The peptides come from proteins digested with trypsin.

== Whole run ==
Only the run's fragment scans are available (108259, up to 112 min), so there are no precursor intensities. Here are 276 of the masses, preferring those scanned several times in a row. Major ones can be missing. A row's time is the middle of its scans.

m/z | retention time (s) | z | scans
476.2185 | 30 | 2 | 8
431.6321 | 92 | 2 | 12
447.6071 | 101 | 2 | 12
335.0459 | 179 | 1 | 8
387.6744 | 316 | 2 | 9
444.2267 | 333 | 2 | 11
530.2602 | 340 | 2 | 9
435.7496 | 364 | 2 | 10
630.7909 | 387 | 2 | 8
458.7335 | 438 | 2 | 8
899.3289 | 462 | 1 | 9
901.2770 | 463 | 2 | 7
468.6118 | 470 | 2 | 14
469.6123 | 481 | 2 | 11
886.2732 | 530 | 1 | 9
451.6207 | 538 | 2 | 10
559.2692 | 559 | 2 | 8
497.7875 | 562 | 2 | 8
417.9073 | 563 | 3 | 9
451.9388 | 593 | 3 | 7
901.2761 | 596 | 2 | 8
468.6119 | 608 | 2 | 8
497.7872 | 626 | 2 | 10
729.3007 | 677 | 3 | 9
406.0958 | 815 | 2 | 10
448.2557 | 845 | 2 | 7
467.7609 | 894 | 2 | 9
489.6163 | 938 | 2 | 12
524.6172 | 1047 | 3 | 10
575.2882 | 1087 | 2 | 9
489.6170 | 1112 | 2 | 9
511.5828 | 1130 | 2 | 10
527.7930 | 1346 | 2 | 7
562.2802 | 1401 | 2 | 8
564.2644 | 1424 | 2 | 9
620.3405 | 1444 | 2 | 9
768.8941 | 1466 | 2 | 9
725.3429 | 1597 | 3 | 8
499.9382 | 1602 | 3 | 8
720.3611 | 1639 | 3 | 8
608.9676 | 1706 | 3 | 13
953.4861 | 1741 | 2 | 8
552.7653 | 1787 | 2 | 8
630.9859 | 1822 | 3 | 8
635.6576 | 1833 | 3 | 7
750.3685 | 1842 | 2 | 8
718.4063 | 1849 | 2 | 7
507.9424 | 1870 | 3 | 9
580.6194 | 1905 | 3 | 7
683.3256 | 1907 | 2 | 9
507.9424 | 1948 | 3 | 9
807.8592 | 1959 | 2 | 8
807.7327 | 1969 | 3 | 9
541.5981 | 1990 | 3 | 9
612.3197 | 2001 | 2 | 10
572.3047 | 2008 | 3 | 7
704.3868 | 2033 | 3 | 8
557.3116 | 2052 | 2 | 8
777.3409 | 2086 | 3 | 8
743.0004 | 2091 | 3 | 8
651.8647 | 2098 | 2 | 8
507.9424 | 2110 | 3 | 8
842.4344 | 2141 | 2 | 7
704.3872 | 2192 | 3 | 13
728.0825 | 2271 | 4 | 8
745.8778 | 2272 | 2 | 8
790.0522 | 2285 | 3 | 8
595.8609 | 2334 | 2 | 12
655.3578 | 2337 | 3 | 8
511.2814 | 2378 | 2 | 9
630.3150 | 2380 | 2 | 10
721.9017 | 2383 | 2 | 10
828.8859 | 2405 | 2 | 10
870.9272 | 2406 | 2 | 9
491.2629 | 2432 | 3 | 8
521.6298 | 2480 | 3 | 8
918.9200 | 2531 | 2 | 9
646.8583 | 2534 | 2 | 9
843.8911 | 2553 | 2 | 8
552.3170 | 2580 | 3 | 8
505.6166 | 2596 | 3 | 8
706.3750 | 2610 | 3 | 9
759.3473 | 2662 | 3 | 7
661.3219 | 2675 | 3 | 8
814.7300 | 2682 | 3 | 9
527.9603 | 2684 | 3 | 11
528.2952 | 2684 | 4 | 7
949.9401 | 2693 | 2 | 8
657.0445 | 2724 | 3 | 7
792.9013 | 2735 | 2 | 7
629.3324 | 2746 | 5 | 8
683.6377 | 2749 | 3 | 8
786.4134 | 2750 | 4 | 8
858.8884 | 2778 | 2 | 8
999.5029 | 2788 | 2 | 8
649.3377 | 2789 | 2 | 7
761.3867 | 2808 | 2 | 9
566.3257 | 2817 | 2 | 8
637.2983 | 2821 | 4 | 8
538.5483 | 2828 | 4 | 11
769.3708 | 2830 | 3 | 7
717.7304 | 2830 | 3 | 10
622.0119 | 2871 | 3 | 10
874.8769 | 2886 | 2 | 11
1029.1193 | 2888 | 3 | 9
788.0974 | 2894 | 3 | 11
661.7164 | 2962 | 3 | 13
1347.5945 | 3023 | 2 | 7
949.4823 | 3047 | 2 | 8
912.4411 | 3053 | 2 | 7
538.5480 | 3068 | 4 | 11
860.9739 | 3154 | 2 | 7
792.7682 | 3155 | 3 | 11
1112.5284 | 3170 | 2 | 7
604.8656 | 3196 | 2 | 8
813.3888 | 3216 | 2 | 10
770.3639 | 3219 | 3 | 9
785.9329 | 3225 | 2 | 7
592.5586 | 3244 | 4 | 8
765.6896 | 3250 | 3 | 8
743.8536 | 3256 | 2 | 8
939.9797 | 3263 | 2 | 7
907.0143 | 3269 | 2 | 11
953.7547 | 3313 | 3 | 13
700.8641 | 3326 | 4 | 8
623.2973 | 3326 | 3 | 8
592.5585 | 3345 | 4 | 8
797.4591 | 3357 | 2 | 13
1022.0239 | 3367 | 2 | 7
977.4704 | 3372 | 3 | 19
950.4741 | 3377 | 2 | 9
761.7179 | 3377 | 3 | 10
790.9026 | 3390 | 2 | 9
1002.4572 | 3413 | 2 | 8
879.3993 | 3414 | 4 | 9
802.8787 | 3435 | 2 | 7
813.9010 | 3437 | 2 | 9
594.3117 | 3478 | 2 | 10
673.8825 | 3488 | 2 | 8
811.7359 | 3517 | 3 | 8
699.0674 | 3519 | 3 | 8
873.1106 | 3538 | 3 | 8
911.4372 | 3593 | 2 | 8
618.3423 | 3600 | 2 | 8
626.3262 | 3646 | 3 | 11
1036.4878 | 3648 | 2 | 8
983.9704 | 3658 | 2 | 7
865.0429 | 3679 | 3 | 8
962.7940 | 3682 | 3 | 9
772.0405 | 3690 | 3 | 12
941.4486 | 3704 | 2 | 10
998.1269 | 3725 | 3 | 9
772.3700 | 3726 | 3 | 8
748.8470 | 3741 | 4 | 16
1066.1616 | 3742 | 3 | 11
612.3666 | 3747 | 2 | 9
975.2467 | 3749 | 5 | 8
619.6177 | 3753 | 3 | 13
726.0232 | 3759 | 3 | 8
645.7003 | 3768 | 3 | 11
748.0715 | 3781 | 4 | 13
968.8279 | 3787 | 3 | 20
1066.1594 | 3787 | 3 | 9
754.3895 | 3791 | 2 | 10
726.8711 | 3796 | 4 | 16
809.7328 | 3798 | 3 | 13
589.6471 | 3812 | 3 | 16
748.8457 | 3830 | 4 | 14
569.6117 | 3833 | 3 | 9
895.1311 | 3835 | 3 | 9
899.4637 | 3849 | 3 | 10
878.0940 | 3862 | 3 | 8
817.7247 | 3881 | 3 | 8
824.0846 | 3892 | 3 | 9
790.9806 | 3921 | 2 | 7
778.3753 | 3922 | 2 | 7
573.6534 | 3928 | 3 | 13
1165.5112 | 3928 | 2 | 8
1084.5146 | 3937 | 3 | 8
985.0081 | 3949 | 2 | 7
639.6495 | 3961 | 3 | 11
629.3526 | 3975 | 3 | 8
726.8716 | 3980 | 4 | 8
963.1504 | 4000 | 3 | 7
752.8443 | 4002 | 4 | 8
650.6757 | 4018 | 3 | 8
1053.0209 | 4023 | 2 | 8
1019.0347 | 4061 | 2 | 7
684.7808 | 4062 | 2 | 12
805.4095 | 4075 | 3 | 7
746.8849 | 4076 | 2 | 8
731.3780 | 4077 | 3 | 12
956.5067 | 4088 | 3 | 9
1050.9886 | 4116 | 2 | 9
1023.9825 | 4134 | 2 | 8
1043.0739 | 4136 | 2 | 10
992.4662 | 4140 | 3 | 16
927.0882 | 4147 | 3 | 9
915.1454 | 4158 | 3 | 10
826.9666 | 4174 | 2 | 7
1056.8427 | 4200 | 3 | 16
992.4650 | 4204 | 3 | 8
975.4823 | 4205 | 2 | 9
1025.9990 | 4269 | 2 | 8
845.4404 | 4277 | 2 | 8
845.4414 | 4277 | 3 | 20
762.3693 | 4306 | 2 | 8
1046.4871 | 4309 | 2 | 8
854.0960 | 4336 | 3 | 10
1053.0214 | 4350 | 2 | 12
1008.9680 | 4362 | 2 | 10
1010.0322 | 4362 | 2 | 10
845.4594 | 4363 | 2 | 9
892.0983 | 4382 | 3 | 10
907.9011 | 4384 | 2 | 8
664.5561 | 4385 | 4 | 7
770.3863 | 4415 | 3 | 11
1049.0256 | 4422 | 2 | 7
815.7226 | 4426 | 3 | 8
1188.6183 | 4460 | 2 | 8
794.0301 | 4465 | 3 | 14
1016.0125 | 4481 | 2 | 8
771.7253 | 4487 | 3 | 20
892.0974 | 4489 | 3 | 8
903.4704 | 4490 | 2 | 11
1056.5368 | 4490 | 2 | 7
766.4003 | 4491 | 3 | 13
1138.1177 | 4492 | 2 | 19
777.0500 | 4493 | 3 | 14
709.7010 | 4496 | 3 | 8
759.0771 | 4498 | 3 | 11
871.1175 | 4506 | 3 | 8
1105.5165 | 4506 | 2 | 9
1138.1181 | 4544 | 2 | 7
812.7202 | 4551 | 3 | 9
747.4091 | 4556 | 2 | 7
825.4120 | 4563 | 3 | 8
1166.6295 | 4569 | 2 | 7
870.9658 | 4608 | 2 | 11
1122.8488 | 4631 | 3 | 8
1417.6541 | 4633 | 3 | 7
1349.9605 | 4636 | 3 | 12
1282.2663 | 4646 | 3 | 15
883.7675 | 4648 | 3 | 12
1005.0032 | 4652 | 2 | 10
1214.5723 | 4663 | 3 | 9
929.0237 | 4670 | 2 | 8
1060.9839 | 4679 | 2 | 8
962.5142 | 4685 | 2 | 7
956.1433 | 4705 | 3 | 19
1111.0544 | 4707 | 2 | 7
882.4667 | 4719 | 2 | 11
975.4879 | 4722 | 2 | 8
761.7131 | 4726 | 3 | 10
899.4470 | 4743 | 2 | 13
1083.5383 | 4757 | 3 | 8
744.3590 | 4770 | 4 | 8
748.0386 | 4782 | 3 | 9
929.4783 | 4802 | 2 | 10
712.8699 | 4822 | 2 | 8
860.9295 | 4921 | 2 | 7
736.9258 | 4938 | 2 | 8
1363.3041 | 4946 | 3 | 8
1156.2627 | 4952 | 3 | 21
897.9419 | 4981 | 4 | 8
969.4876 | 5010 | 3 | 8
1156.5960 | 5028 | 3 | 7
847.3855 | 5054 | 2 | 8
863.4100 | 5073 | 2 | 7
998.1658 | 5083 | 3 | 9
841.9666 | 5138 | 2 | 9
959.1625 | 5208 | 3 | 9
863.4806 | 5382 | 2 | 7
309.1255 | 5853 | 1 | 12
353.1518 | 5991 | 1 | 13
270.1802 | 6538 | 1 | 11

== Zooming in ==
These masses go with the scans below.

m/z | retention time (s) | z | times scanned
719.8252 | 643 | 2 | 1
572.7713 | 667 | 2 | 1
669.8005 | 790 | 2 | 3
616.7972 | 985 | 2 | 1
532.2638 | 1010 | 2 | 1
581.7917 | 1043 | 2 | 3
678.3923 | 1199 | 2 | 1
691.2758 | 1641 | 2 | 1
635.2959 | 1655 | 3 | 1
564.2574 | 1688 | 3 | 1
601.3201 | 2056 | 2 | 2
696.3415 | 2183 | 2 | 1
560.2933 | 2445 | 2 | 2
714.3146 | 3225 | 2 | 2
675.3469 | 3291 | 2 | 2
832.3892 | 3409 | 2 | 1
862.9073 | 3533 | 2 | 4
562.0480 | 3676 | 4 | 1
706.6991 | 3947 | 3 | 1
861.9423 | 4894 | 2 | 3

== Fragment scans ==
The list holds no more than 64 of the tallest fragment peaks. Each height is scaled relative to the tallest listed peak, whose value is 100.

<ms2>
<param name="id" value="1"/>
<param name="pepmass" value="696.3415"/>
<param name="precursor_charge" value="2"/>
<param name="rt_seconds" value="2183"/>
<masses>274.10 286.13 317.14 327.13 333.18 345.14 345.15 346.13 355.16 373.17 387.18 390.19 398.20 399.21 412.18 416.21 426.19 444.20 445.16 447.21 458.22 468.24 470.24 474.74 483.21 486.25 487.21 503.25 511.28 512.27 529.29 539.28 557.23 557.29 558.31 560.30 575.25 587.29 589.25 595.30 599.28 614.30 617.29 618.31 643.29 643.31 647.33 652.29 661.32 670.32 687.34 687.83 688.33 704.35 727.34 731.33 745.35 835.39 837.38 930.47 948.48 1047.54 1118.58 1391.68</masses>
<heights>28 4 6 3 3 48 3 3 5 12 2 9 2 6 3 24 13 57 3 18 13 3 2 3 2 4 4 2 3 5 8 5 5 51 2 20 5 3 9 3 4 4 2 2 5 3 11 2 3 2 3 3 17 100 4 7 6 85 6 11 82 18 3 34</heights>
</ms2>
What each peak is: 274.10 b3, 286.13 DAV internal, 327.13 b4-H2O, 333.18 y3, 345.14 b4, 373.17 y4-NH3, 390.19 y4, 416.21 a5, 426.19 b5-H2O, 444.20 b5, 447.21 y5, 474.74 y10^2+, 529.29 a6, 539.28 b6-H2O, 557.29 b6, 560.30 y6, 647.33 y7, 652.29 y14-NH3^2+, 670.32 b7-H2O, 687.34 prec-H2O^2+, 687.83 prec-NH3^2+, 688.33 b7, 704.35 y8, 727.34 b8-H2O, 745.35 b8, 835.39 y9, 930.47 y10-H2O, 948.48 y10, 1047.54 y11, 1118.58 y12
Potential peptides:
1. ASDAVLMGSIGGDAK: 99%

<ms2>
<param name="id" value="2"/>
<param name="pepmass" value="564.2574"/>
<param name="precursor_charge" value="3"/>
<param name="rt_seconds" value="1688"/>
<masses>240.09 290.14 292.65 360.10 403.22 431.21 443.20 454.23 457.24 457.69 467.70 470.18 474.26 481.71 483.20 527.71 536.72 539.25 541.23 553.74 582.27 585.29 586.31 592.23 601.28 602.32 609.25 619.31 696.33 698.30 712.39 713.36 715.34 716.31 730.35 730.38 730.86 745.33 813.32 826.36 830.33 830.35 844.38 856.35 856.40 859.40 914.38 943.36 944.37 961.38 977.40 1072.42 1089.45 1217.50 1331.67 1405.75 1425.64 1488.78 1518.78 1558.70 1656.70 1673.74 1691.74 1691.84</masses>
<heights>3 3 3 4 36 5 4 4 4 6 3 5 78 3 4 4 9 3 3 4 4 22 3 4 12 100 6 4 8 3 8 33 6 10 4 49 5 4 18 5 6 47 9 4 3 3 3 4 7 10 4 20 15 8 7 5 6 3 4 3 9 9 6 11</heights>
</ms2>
What each peak is: nothing assigned
Potential peptides: no reliable match

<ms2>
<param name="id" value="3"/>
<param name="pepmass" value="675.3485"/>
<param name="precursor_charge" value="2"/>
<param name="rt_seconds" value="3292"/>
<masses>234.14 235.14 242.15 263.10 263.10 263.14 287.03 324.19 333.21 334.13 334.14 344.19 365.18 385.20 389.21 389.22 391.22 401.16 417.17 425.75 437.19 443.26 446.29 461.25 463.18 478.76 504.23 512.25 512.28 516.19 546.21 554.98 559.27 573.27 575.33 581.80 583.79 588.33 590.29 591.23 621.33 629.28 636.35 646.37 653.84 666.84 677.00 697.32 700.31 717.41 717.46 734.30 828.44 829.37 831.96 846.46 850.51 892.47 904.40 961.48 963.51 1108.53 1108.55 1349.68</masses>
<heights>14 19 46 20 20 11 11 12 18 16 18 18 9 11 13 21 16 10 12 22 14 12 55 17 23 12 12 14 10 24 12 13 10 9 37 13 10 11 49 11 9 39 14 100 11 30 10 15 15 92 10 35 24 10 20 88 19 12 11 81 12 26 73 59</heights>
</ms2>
What each peak is: 242.15 b3, 263.10 FD internal, 333.21 y3, 334.14 AFD internal, 385.20 AAEI internal, 389.22 b4, 401.16 EAAE internal, 446.29 y4, 463.18 AFDE internal, 504.23 b5, 575.33 y5, 581.80 y11-NH3^2+, 590.29 y11^2+, 646.37 y6, 666.84 prec-NH3^2+, 717.41 y7, 828.44 y8-H2O, 846.46 y8, 904.40 b9, 961.48 y9, 1108.55 y10
Potential peptides:
1. GIAFDEAAEIVSK: 99%

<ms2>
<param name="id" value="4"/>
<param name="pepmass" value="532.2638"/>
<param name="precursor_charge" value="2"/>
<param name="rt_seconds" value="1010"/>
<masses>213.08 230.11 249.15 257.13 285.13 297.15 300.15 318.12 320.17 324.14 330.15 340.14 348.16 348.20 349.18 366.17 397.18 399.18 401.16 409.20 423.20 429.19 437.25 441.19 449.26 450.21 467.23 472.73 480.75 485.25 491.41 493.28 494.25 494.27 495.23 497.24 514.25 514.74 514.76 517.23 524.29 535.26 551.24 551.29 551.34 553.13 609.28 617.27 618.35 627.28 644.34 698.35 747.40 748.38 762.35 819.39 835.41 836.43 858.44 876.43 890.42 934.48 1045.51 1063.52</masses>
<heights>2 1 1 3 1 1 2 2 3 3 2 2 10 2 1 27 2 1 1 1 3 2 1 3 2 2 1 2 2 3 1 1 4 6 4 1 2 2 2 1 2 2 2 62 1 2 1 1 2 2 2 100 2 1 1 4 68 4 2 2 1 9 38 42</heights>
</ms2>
What each peak is: 257.13 HF-CO internal, 285.13 HF internal, 348.16 b3-H2O, 366.17 b3, 399.18 HFGG internal, 437.25 y3, 494.27 y4, 495.23 b4-H2O, 551.29 y5, 609.28 b6-H2O, 627.28 b6, 698.35 y6, 835.41 y7, 934.48 y8, 1063.52 prec
Potential peptides:
1. EVHFGGYVR: 99%

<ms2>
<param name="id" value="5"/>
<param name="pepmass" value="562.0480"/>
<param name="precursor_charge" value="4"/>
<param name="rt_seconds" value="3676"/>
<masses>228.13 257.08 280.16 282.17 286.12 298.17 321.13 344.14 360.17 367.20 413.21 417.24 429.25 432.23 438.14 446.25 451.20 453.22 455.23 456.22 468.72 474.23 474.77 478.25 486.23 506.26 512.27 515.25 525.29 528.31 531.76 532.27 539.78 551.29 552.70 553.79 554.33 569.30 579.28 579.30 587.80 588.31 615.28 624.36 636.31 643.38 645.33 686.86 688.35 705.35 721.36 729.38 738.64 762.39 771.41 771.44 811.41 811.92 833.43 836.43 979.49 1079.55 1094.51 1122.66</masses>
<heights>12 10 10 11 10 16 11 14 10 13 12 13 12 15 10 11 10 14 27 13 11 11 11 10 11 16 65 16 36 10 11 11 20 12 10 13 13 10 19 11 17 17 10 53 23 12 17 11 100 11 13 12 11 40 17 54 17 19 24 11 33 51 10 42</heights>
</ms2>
What each peak is: 228.13 b2, 413.21 PMLA internal, 455.23 y4, 525.29 b5, 551.29 y5-NH3, 579.28 y11-NH3^2+, 587.80 y11^2+, 624.36 b6, 636.31 y13-NH3^2+, 688.35 y14^2+, 762.39 y7, 771.44 b7, 811.41 y16^2+, 811.92 y16^2+ iso1, 833.43 y8
Potential peptides:
1. LNVPTVFVSGGPMLAGHLNGHK: 90%

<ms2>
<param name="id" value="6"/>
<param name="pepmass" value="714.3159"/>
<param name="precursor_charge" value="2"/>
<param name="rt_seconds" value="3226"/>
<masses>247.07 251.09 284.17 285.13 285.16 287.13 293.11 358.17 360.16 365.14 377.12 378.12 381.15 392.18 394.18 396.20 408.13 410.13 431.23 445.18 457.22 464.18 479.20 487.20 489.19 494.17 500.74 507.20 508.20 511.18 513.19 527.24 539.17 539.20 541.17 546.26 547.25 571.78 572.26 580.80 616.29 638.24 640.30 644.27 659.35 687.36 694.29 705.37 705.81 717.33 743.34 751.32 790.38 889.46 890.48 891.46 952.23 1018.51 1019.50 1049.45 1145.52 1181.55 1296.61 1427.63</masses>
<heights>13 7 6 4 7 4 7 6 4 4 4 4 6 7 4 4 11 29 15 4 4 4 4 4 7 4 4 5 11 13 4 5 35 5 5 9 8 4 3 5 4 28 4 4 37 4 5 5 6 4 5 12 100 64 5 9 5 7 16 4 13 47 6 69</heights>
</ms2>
What each peak is: 247.07 b2, 284.17 y2, 285.13 FH internal, 360.16 EVM internal, 392.18 YEV internal, 410.13 b3, 431.23 y3, 500.74 y8-H2O^2+, 511.18 a4, 539.17 b4, 546.26 y4, 638.24 b5, 640.30 y10-NH3^2+, 659.35 y5, 705.81 prec-NH3^2+, 790.38 y6, 889.46 y7, 1018.51 y8, 1181.55 y9, 1296.61 y10, 1427.63 prec
Potential peptides:
1. MDYEVMLDFHK: 99%

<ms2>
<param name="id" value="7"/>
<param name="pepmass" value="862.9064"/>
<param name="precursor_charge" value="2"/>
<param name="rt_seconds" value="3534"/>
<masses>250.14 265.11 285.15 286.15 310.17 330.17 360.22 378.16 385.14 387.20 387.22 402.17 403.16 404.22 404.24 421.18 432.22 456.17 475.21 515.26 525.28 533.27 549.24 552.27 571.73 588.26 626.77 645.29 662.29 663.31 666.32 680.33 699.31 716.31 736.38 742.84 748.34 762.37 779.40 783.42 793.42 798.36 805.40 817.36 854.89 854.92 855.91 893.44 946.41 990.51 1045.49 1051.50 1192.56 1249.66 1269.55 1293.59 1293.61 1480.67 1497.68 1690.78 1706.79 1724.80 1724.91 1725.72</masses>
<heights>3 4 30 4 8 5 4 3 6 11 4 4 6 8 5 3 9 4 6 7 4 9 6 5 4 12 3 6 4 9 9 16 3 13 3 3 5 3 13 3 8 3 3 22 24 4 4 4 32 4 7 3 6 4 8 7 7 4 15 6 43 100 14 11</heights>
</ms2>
What each peak is: 285.15 b3, 310.17 y2, 404.22 a4, 432.22 b4, 515.26 b5-H2O, 533.27 b5, 588.26 y4, 663.31 b6-NH3, 680.33 b6, 716.31 y5, 762.37 b7-NH3, 779.40 b7, 817.36 y6, 946.41 y7, 1045.49 y8, 1192.56 y9, 1293.59 y10, 1480.67 y12-NH3, 1497.68 y12, 1724.80 prec
Potential peptides:
1. INGFTFVETQYDYK: 99%

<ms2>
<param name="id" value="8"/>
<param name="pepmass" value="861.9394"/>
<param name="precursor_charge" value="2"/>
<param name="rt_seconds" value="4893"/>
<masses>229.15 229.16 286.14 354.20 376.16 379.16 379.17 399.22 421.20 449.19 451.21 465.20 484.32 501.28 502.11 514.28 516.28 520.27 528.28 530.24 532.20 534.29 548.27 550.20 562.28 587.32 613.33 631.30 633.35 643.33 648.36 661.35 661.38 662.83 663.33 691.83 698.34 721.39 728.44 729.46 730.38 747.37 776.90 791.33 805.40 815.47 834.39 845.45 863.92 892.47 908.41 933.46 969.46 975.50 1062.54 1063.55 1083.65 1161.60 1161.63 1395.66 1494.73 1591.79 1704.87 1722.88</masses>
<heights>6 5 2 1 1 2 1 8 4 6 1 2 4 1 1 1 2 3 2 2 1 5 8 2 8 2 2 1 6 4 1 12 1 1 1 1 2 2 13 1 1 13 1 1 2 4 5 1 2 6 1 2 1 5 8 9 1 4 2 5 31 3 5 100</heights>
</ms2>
What each peak is: 229.16 y2, 286.14 GLD internal, 399.22 b4, 465.20 DYVS internal, 484.32 y4, 534.29 a5, 562.28 b5, 633.35 a6, 661.35 b6, 662.83 y11^2+, 663.33 y11^2+ iso1, 698.34 b12^2+, 728.44 y6, 730.38 b7-H2O, 776.90 y13^2+, 805.40 y14^2+, 815.47 y7, 908.41 b8, 975.50 y8, 1062.54 y9, 1063.55 y9 iso1, 1161.60 y10, 1395.66 b12, 1494.73 b13, 1591.79 b14, 1722.88 prec
Potential peptides:
1. IGLDYVSC(cam)SPFRVPI: 99%

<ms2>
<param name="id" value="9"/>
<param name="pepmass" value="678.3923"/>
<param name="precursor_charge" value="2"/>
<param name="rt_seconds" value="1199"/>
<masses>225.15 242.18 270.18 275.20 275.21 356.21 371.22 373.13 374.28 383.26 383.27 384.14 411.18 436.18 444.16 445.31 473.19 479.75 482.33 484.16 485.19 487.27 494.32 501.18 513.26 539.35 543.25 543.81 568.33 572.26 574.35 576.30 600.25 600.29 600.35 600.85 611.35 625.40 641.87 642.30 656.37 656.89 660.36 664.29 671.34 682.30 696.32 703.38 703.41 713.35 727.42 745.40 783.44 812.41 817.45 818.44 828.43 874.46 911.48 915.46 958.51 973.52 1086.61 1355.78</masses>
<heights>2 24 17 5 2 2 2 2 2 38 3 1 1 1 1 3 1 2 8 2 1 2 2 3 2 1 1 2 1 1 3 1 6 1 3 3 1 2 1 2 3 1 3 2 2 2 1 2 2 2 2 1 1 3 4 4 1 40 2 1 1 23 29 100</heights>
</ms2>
What each peak is: 270.18 b2, 275.21 y2, 374.28 y3, 383.26 b3, 445.31 y4, 482.33 b4, 487.27 y9^2+, 539.35 b5, 543.81 y10^2+, 574.35 y5, 600.35 y11^2+, 703.41 y6, 817.45 y7, 874.46 y8, 911.48 b8, 973.52 y9, 1086.61 y10, 1355.78 prec
Potential peptides:
1. (cam)-VILVGNEEAVKK: 85%
2. something else: 15%

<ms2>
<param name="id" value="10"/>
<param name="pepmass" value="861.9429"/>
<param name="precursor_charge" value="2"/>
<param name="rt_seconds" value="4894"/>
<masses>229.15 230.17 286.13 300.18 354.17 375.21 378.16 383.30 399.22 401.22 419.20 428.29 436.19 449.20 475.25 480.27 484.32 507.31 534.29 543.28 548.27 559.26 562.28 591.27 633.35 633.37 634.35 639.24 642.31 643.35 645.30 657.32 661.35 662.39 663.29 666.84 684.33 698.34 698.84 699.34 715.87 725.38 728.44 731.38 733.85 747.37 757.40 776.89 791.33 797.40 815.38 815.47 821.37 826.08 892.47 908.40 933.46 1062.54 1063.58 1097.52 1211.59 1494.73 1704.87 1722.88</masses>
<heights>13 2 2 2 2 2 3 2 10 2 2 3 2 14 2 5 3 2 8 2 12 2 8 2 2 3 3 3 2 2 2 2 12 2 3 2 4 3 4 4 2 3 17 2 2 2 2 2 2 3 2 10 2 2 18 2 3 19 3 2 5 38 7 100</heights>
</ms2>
Same precursor as scan 8 and at about the same time. Shared peaks include scan 8's b8, b12^2+, b13, y4, y6, y7, y9 and y13^2+.
What each peak is: 229.15 y2, 286.13 GLD internal, 399.22 b4, 449.20 GLDY internal, 484.32 y4, 534.29 a5, 562.28 b5, 643.35 b6-H2O, 661.35 b6, 698.34 b12^2+, 698.84 b12^2+ iso1, 699.34 b12^2+ iso2, 728.44 y6, 776.89 y13^2+, 815.47 y7, 908.40 b8, 1062.54 y9, 1494.73 b13, 1722.88 prec
Potential peptides:
1. IGLDYVSC(cam)SPFRVPI: 99%

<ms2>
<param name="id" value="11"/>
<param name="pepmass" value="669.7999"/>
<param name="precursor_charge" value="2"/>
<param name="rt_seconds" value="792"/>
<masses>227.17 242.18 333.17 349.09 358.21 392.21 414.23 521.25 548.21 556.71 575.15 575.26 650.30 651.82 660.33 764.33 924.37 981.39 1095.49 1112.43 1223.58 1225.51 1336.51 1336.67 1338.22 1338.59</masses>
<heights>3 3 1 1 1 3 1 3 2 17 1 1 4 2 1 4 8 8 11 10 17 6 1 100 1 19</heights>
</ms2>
What each peak is: 227.17 b2, 358.21 b3, 392.21 y4, 521.25 y5, 548.21 y10-NH3^2+, 556.71 y10^2+, 575.26 b5, 650.30 y6, 764.33 y7, 924.37 y8, 981.39 y9, 1112.43 y10, 1225.51 y11, 1338.59 prec
Potential peptides:
1. LIMGC(cam)NEETGSK: 99%

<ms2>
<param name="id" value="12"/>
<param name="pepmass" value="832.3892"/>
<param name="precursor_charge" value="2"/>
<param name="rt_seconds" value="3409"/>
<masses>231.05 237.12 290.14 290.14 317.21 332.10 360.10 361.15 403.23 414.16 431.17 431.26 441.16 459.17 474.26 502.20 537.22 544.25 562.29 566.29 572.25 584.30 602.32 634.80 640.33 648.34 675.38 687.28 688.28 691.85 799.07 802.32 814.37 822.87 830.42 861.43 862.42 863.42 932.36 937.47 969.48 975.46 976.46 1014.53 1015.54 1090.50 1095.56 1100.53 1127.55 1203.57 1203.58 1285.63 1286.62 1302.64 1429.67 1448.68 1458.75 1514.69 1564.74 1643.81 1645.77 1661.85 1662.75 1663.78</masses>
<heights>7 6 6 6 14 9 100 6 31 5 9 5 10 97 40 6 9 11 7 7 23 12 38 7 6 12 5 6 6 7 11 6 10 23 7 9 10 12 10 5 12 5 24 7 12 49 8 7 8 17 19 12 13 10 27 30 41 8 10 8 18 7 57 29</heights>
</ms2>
What each peak is: 290.14 y2, 360.10 b3, 403.23 y3, 441.16 b4-H2O, 459.17 b4, 474.26 y4, 537.22 y9-NH3^2+, 572.25 b5, 584.30 y5-H2O, 602.32 y5, 687.28 b6, 822.87 prec-NH3^2+, 861.43 y7, 932.36 b8, 975.46 y8, 976.46 y8 iso1, 1090.50 y9, 1203.58 y10, 1285.63 y11-NH3, 1286.62 y11-NH3 iso1, 1302.64 y11
Potential peptides:
1. DN(deam)EVIDNMQQALDR with an M+2 precursor: 90%

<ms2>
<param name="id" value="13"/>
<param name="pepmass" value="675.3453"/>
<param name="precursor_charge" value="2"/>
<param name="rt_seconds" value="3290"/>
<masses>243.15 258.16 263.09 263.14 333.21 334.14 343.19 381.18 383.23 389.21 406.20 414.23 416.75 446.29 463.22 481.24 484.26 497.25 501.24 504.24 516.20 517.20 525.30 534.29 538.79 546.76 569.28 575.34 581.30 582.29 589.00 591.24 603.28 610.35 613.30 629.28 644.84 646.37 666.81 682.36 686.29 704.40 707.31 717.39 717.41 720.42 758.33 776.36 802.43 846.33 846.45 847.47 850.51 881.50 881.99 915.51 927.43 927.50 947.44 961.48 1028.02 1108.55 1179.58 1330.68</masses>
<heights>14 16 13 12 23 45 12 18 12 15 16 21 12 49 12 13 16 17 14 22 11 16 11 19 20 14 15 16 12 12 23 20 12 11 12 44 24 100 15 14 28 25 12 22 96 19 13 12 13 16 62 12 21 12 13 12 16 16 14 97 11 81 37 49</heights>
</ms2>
Same precursor as scan 3 and at about the same time. The peaks in common include that scan's y3, y4, y5, y6, y7, y8, y9 and y10.
What each peak is: 333.21 y3, 334.14 AFD internal, 389.21 b4, 446.29 y4, 481.24 y9^2+, 504.24 b5, 575.34 y5, 646.37 y6, 717.41 y7, 846.45 y8, 961.48 y9, 1108.55 y10, 1179.58 y11
Potential peptides:
1. GIAFDEAAEIVSK: 99%

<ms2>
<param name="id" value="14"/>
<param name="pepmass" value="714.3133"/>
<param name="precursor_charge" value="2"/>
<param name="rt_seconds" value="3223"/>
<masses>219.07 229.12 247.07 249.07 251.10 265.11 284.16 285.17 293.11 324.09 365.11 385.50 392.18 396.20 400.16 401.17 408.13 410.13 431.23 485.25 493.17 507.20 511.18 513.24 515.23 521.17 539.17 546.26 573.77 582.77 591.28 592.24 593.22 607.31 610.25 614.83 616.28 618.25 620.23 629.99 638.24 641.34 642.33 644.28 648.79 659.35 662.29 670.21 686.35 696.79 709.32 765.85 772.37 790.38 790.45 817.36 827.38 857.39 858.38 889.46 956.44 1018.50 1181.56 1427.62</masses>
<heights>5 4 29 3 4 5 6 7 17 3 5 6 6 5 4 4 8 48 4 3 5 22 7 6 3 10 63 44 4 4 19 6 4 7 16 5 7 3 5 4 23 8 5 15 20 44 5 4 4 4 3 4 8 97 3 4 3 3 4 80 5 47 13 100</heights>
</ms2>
The same precursor as scan 6 and at about the same time. Recurring here: scan 6's b5, y3, y4, y5, y6, y7, y8 and y9.
What each peak is: 229.12 EV internal, 247.07 b2, 392.18 YEV internal, 400.16 DFH internal, 410.13 b3, 431.23 y3, 507.20 DYEV internal, 511.18 a4, 521.17 b4-H2O, 539.17 b4, 546.26 y4, 582.77 y9-NH3^2+, 591.28 y9^2+, 610.25 a5, 620.23 b5-H2O, 638.24 b5, 641.34 y5-H2O, 642.33 y5-NH3, 648.79 y10^2+, 659.35 y5, 772.37 y6-H2O, 790.38 y6, 889.46 y7, 1018.50 y8, 1181.56 y9, 1427.62 prec
Potential peptides:
1. MDYEVMLDFHK: 99%

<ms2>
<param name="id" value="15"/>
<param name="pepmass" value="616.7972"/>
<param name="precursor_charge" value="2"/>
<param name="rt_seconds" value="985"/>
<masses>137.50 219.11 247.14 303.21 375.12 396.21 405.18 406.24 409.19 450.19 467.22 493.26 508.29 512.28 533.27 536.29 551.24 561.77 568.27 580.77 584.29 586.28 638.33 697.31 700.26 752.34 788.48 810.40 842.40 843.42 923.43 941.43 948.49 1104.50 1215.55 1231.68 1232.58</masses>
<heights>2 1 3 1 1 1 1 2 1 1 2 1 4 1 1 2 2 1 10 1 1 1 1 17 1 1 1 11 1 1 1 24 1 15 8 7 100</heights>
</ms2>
What each peak is: 450.19 y3-NH3, 467.22 y3, 508.29 a4, 536.29 b4, 551.24 y4-NH3, 568.27 y4, 697.31 y5, 810.40 y6, 923.43 y7-H2O, 941.43 y7, 1104.50 y8, 1232.58 prec
Potential peptides:
1. KYMIETYER: 99%

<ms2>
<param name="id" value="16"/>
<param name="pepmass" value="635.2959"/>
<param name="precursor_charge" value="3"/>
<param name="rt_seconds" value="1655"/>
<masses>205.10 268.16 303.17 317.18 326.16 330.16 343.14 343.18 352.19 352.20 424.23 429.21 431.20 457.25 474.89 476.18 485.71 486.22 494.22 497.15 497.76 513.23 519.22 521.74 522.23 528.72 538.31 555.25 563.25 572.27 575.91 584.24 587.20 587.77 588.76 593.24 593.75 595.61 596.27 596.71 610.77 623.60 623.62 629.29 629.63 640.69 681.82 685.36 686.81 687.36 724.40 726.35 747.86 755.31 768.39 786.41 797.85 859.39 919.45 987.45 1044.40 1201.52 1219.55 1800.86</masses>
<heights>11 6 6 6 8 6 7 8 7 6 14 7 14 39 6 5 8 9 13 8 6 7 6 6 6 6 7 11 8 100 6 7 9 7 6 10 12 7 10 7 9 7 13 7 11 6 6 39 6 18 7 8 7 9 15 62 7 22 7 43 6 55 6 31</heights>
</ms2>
What each peak is: 303.17 y2, 330.16 TLD internal, 343.18 y6^2+, 352.20 b3, 457.25 y4, 476.18 DQMT internal, 485.71 b9-NH3^2+, 494.22 b9^2+, 555.25 y5-NH3, 572.27 y5, 629.29 prec-H2O^3+, 629.63 prec-NH3^3+, 685.36 y6, 726.35 b7-H2O, 768.39 y7-H2O, 786.41 y7, 859.39 b8, 987.45 b9, 1201.52 b11-H2O, 1219.55 b11
Potential peptides:
1. TIHAYTGDQMTLDGPQR: 99%

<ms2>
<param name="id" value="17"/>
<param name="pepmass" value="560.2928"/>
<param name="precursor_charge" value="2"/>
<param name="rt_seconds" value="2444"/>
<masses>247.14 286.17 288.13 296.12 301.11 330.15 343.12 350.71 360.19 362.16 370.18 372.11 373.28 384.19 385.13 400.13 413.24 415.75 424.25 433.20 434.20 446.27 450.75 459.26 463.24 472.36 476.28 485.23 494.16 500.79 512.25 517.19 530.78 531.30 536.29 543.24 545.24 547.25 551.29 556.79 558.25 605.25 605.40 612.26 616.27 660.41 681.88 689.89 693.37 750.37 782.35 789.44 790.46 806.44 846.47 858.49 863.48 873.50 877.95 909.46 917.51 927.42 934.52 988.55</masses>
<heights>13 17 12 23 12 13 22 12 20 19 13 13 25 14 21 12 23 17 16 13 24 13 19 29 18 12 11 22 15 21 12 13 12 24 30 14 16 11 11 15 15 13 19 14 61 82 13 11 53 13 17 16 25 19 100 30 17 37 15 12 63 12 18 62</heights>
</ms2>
What each peak is: 373.28 y3, 450.75 y9-NH3^2+, 459.26 y9^2+, 551.29 prec-H2O^2+, 660.41 y6, 846.47 y8, 917.51 y9, 988.55 y10
Potential peptides:
1. MAAGEGMVLLK: 99%

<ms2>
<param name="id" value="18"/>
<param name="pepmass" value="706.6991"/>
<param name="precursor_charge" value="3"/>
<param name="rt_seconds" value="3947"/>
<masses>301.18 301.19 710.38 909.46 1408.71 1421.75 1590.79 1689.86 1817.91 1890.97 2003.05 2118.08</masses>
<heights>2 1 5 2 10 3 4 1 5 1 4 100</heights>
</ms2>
What each peak is: 301.19 y3, 710.38 b6, 909.46 b15^2+, 1408.71 y12, 1590.79 b13, 1689.86 b14, 1817.91 b15, 2003.05 y17, 2118.08 prec
Potential peptides:
1. DLRLPDFRDYGIEVQPGK: 90%

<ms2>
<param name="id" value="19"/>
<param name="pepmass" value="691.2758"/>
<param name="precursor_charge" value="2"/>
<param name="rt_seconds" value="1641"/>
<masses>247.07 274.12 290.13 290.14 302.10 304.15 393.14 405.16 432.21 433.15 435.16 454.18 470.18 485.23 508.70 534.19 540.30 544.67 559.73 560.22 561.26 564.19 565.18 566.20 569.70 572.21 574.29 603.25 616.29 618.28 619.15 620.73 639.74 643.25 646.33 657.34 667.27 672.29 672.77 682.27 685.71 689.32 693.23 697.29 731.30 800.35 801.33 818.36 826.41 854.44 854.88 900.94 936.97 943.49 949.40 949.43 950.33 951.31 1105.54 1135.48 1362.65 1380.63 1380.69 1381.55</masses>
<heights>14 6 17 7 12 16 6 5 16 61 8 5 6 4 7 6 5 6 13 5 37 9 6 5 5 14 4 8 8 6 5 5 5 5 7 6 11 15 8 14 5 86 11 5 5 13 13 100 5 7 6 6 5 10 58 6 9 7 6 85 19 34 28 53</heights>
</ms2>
What each peak is: 247.07 b2, 304.15 y2, 405.16 a3, 432.21 y3, 433.15 b3, 559.73 y8-NH3^2+, 561.26 y4, 564.19 b4, 672.29 y5-NH3, 682.27 prec-H2O^2+, 689.32 y5, 693.23 b5, 800.35 y6-H2O, 801.33 y6-NH3, 818.36 y6, 949.40 y7, 950.33 b7, 1135.48 y8
Potential peptides:
1. MDWMEQEQER: 99%

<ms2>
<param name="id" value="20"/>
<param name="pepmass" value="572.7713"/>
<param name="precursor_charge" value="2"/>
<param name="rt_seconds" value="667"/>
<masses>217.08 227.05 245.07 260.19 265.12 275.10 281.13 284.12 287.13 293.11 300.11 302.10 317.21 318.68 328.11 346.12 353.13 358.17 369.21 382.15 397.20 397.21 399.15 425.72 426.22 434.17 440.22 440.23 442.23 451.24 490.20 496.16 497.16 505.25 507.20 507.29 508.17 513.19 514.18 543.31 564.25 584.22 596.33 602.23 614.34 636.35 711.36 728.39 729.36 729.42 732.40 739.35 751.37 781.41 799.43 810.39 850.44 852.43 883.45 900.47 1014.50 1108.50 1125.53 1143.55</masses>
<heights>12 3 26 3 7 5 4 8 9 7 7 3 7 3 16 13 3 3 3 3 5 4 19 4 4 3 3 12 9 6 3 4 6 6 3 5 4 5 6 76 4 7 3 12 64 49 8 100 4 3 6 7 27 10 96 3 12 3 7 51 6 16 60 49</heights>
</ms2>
What each peak is: 217.08 a2, 245.07 b2, 260.19 y2, 287.13 TAN internal, 317.21 y3, 328.11 b3-H2O, 346.12 b3, 358.17 TANA internal, 399.15 b4-H2O, 442.23 y9-NH3^2+, 513.19 b5-H2O, 514.18 b5-NH3, 543.31 y5, 584.22 b6-H2O, 596.33 y6-H2O, 602.23 b6, 614.34 y6, 711.36 y7-NH3, 728.39 y7, 781.41 y8-H2O, 799.43 y8, 883.45 y9-NH3, 900.47 y9
Potential peptides:
1. DETANAPEGIK: 99%

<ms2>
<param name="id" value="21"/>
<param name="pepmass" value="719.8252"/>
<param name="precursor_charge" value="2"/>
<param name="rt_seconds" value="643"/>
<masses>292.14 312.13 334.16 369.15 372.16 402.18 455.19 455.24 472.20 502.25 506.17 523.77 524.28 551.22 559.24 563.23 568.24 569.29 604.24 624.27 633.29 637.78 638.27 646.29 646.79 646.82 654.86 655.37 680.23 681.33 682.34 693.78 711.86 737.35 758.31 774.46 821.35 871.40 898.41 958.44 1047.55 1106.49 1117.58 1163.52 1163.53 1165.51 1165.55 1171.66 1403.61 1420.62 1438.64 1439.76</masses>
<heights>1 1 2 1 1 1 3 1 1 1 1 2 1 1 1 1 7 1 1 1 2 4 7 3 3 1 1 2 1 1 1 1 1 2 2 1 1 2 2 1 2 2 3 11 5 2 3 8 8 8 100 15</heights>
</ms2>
What each peak is: 372.16 b4-H2O, 551.22 y4-NH3, 568.24 y4, 637.78 y12-NH3^2+, 646.29 y12^2+, 646.79 y12^2+ iso1, 681.33 y5, 758.31 b8, 871.40 b9, 1106.49 y10, 1163.53 y11, 1438.64 prec
Potential peptides:
1. FQGGGSSHINC(cam)FK: 90%

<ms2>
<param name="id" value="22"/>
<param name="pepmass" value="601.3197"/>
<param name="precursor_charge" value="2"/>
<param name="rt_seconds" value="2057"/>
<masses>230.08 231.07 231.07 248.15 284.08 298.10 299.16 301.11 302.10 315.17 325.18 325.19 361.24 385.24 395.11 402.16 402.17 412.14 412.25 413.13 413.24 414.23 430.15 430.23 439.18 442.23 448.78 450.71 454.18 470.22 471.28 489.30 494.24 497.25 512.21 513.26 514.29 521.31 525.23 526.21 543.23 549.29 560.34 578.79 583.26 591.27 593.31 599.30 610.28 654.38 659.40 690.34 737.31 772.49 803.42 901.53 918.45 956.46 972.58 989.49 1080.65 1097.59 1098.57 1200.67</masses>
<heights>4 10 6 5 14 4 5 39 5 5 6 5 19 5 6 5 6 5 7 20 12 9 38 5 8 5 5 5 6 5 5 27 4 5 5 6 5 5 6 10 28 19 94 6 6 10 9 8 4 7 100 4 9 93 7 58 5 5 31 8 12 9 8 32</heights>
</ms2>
What each peak is: 284.08 b3-NH3, 301.11 b3, 361.24 y3, 402.16 a4, 412.14 b4-H2O, 413.13 b4-NH3, 413.24 AELV internal, 414.23 AQIT internal, 430.15 b4, 471.28 y4-H2O, 489.30 y4, 525.23 b5-H2O, 526.21 b5-NH3, 543.23 b5, 560.34 y5, 659.40 y6, 772.49 y7, 901.53 y8, 972.58 y9
Potential peptides:
1. NDAELVAQITK: 99%

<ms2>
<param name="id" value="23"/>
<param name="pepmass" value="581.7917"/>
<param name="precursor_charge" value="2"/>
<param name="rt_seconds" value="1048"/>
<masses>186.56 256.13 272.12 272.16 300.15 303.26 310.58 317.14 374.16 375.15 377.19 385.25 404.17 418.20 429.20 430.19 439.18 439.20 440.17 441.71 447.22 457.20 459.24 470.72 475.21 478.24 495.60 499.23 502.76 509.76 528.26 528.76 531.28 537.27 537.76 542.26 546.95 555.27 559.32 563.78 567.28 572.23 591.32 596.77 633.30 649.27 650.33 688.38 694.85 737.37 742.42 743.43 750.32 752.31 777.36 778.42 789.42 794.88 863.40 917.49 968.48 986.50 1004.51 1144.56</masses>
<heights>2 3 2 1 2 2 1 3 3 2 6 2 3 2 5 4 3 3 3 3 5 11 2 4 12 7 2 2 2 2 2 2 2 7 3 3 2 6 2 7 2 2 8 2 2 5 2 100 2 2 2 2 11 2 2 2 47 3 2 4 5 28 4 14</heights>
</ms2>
What each peak is: 374.16 b4, 377.19 y3, 404.17 SSQT internal, 447.22 a5, 457.20 b5-H2O, 459.24 y8^2+, 475.21 b5, 478.24 y4, 502.76 y9^2+, 537.27 y10-H2O^2+, 537.76 y10-NH3^2+, 591.32 y5, 688.38 y6, 789.42 y7, 917.49 y8, 986.50 y9-H2O, 1004.51 y9
Potential peptides:
1. ASSQTPLTAMR: 99%

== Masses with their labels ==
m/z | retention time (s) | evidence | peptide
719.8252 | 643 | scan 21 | FQGGGSSHINC(cam)FK
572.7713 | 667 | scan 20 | DETANAPEGIK
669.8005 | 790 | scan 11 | LIMGC(cam)NEETGSK
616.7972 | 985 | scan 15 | KYMIETYER
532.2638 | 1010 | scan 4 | EVHFGGYVR
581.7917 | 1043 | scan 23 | ASSQTPLTAMR
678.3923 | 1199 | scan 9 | (cam)-VILVGNEEAVKK
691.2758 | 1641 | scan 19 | MDWMEQEQER
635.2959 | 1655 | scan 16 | TIHAYTGDQMTLDGPQR
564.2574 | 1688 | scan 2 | unknown
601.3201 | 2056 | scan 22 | NDAELVAQITK
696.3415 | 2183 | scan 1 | ASDAVLMGSIGGDAK
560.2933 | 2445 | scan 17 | MAAGEGMVLLK
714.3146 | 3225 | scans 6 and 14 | MDYEVMLDFHK
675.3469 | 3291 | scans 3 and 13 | GIAFDEAAEIVSK
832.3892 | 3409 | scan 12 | DN(deam)EVIDNMQQALDR with an M+2 precursor
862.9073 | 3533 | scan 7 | INGFTFVETQYDYK
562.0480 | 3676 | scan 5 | LNVPTVFVSGGPMLAGHLNGHK
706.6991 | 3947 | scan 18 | DLRLPDFRDYGIEVQPGK
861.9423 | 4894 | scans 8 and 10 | IGLDYVSC(cam)SPFRVPI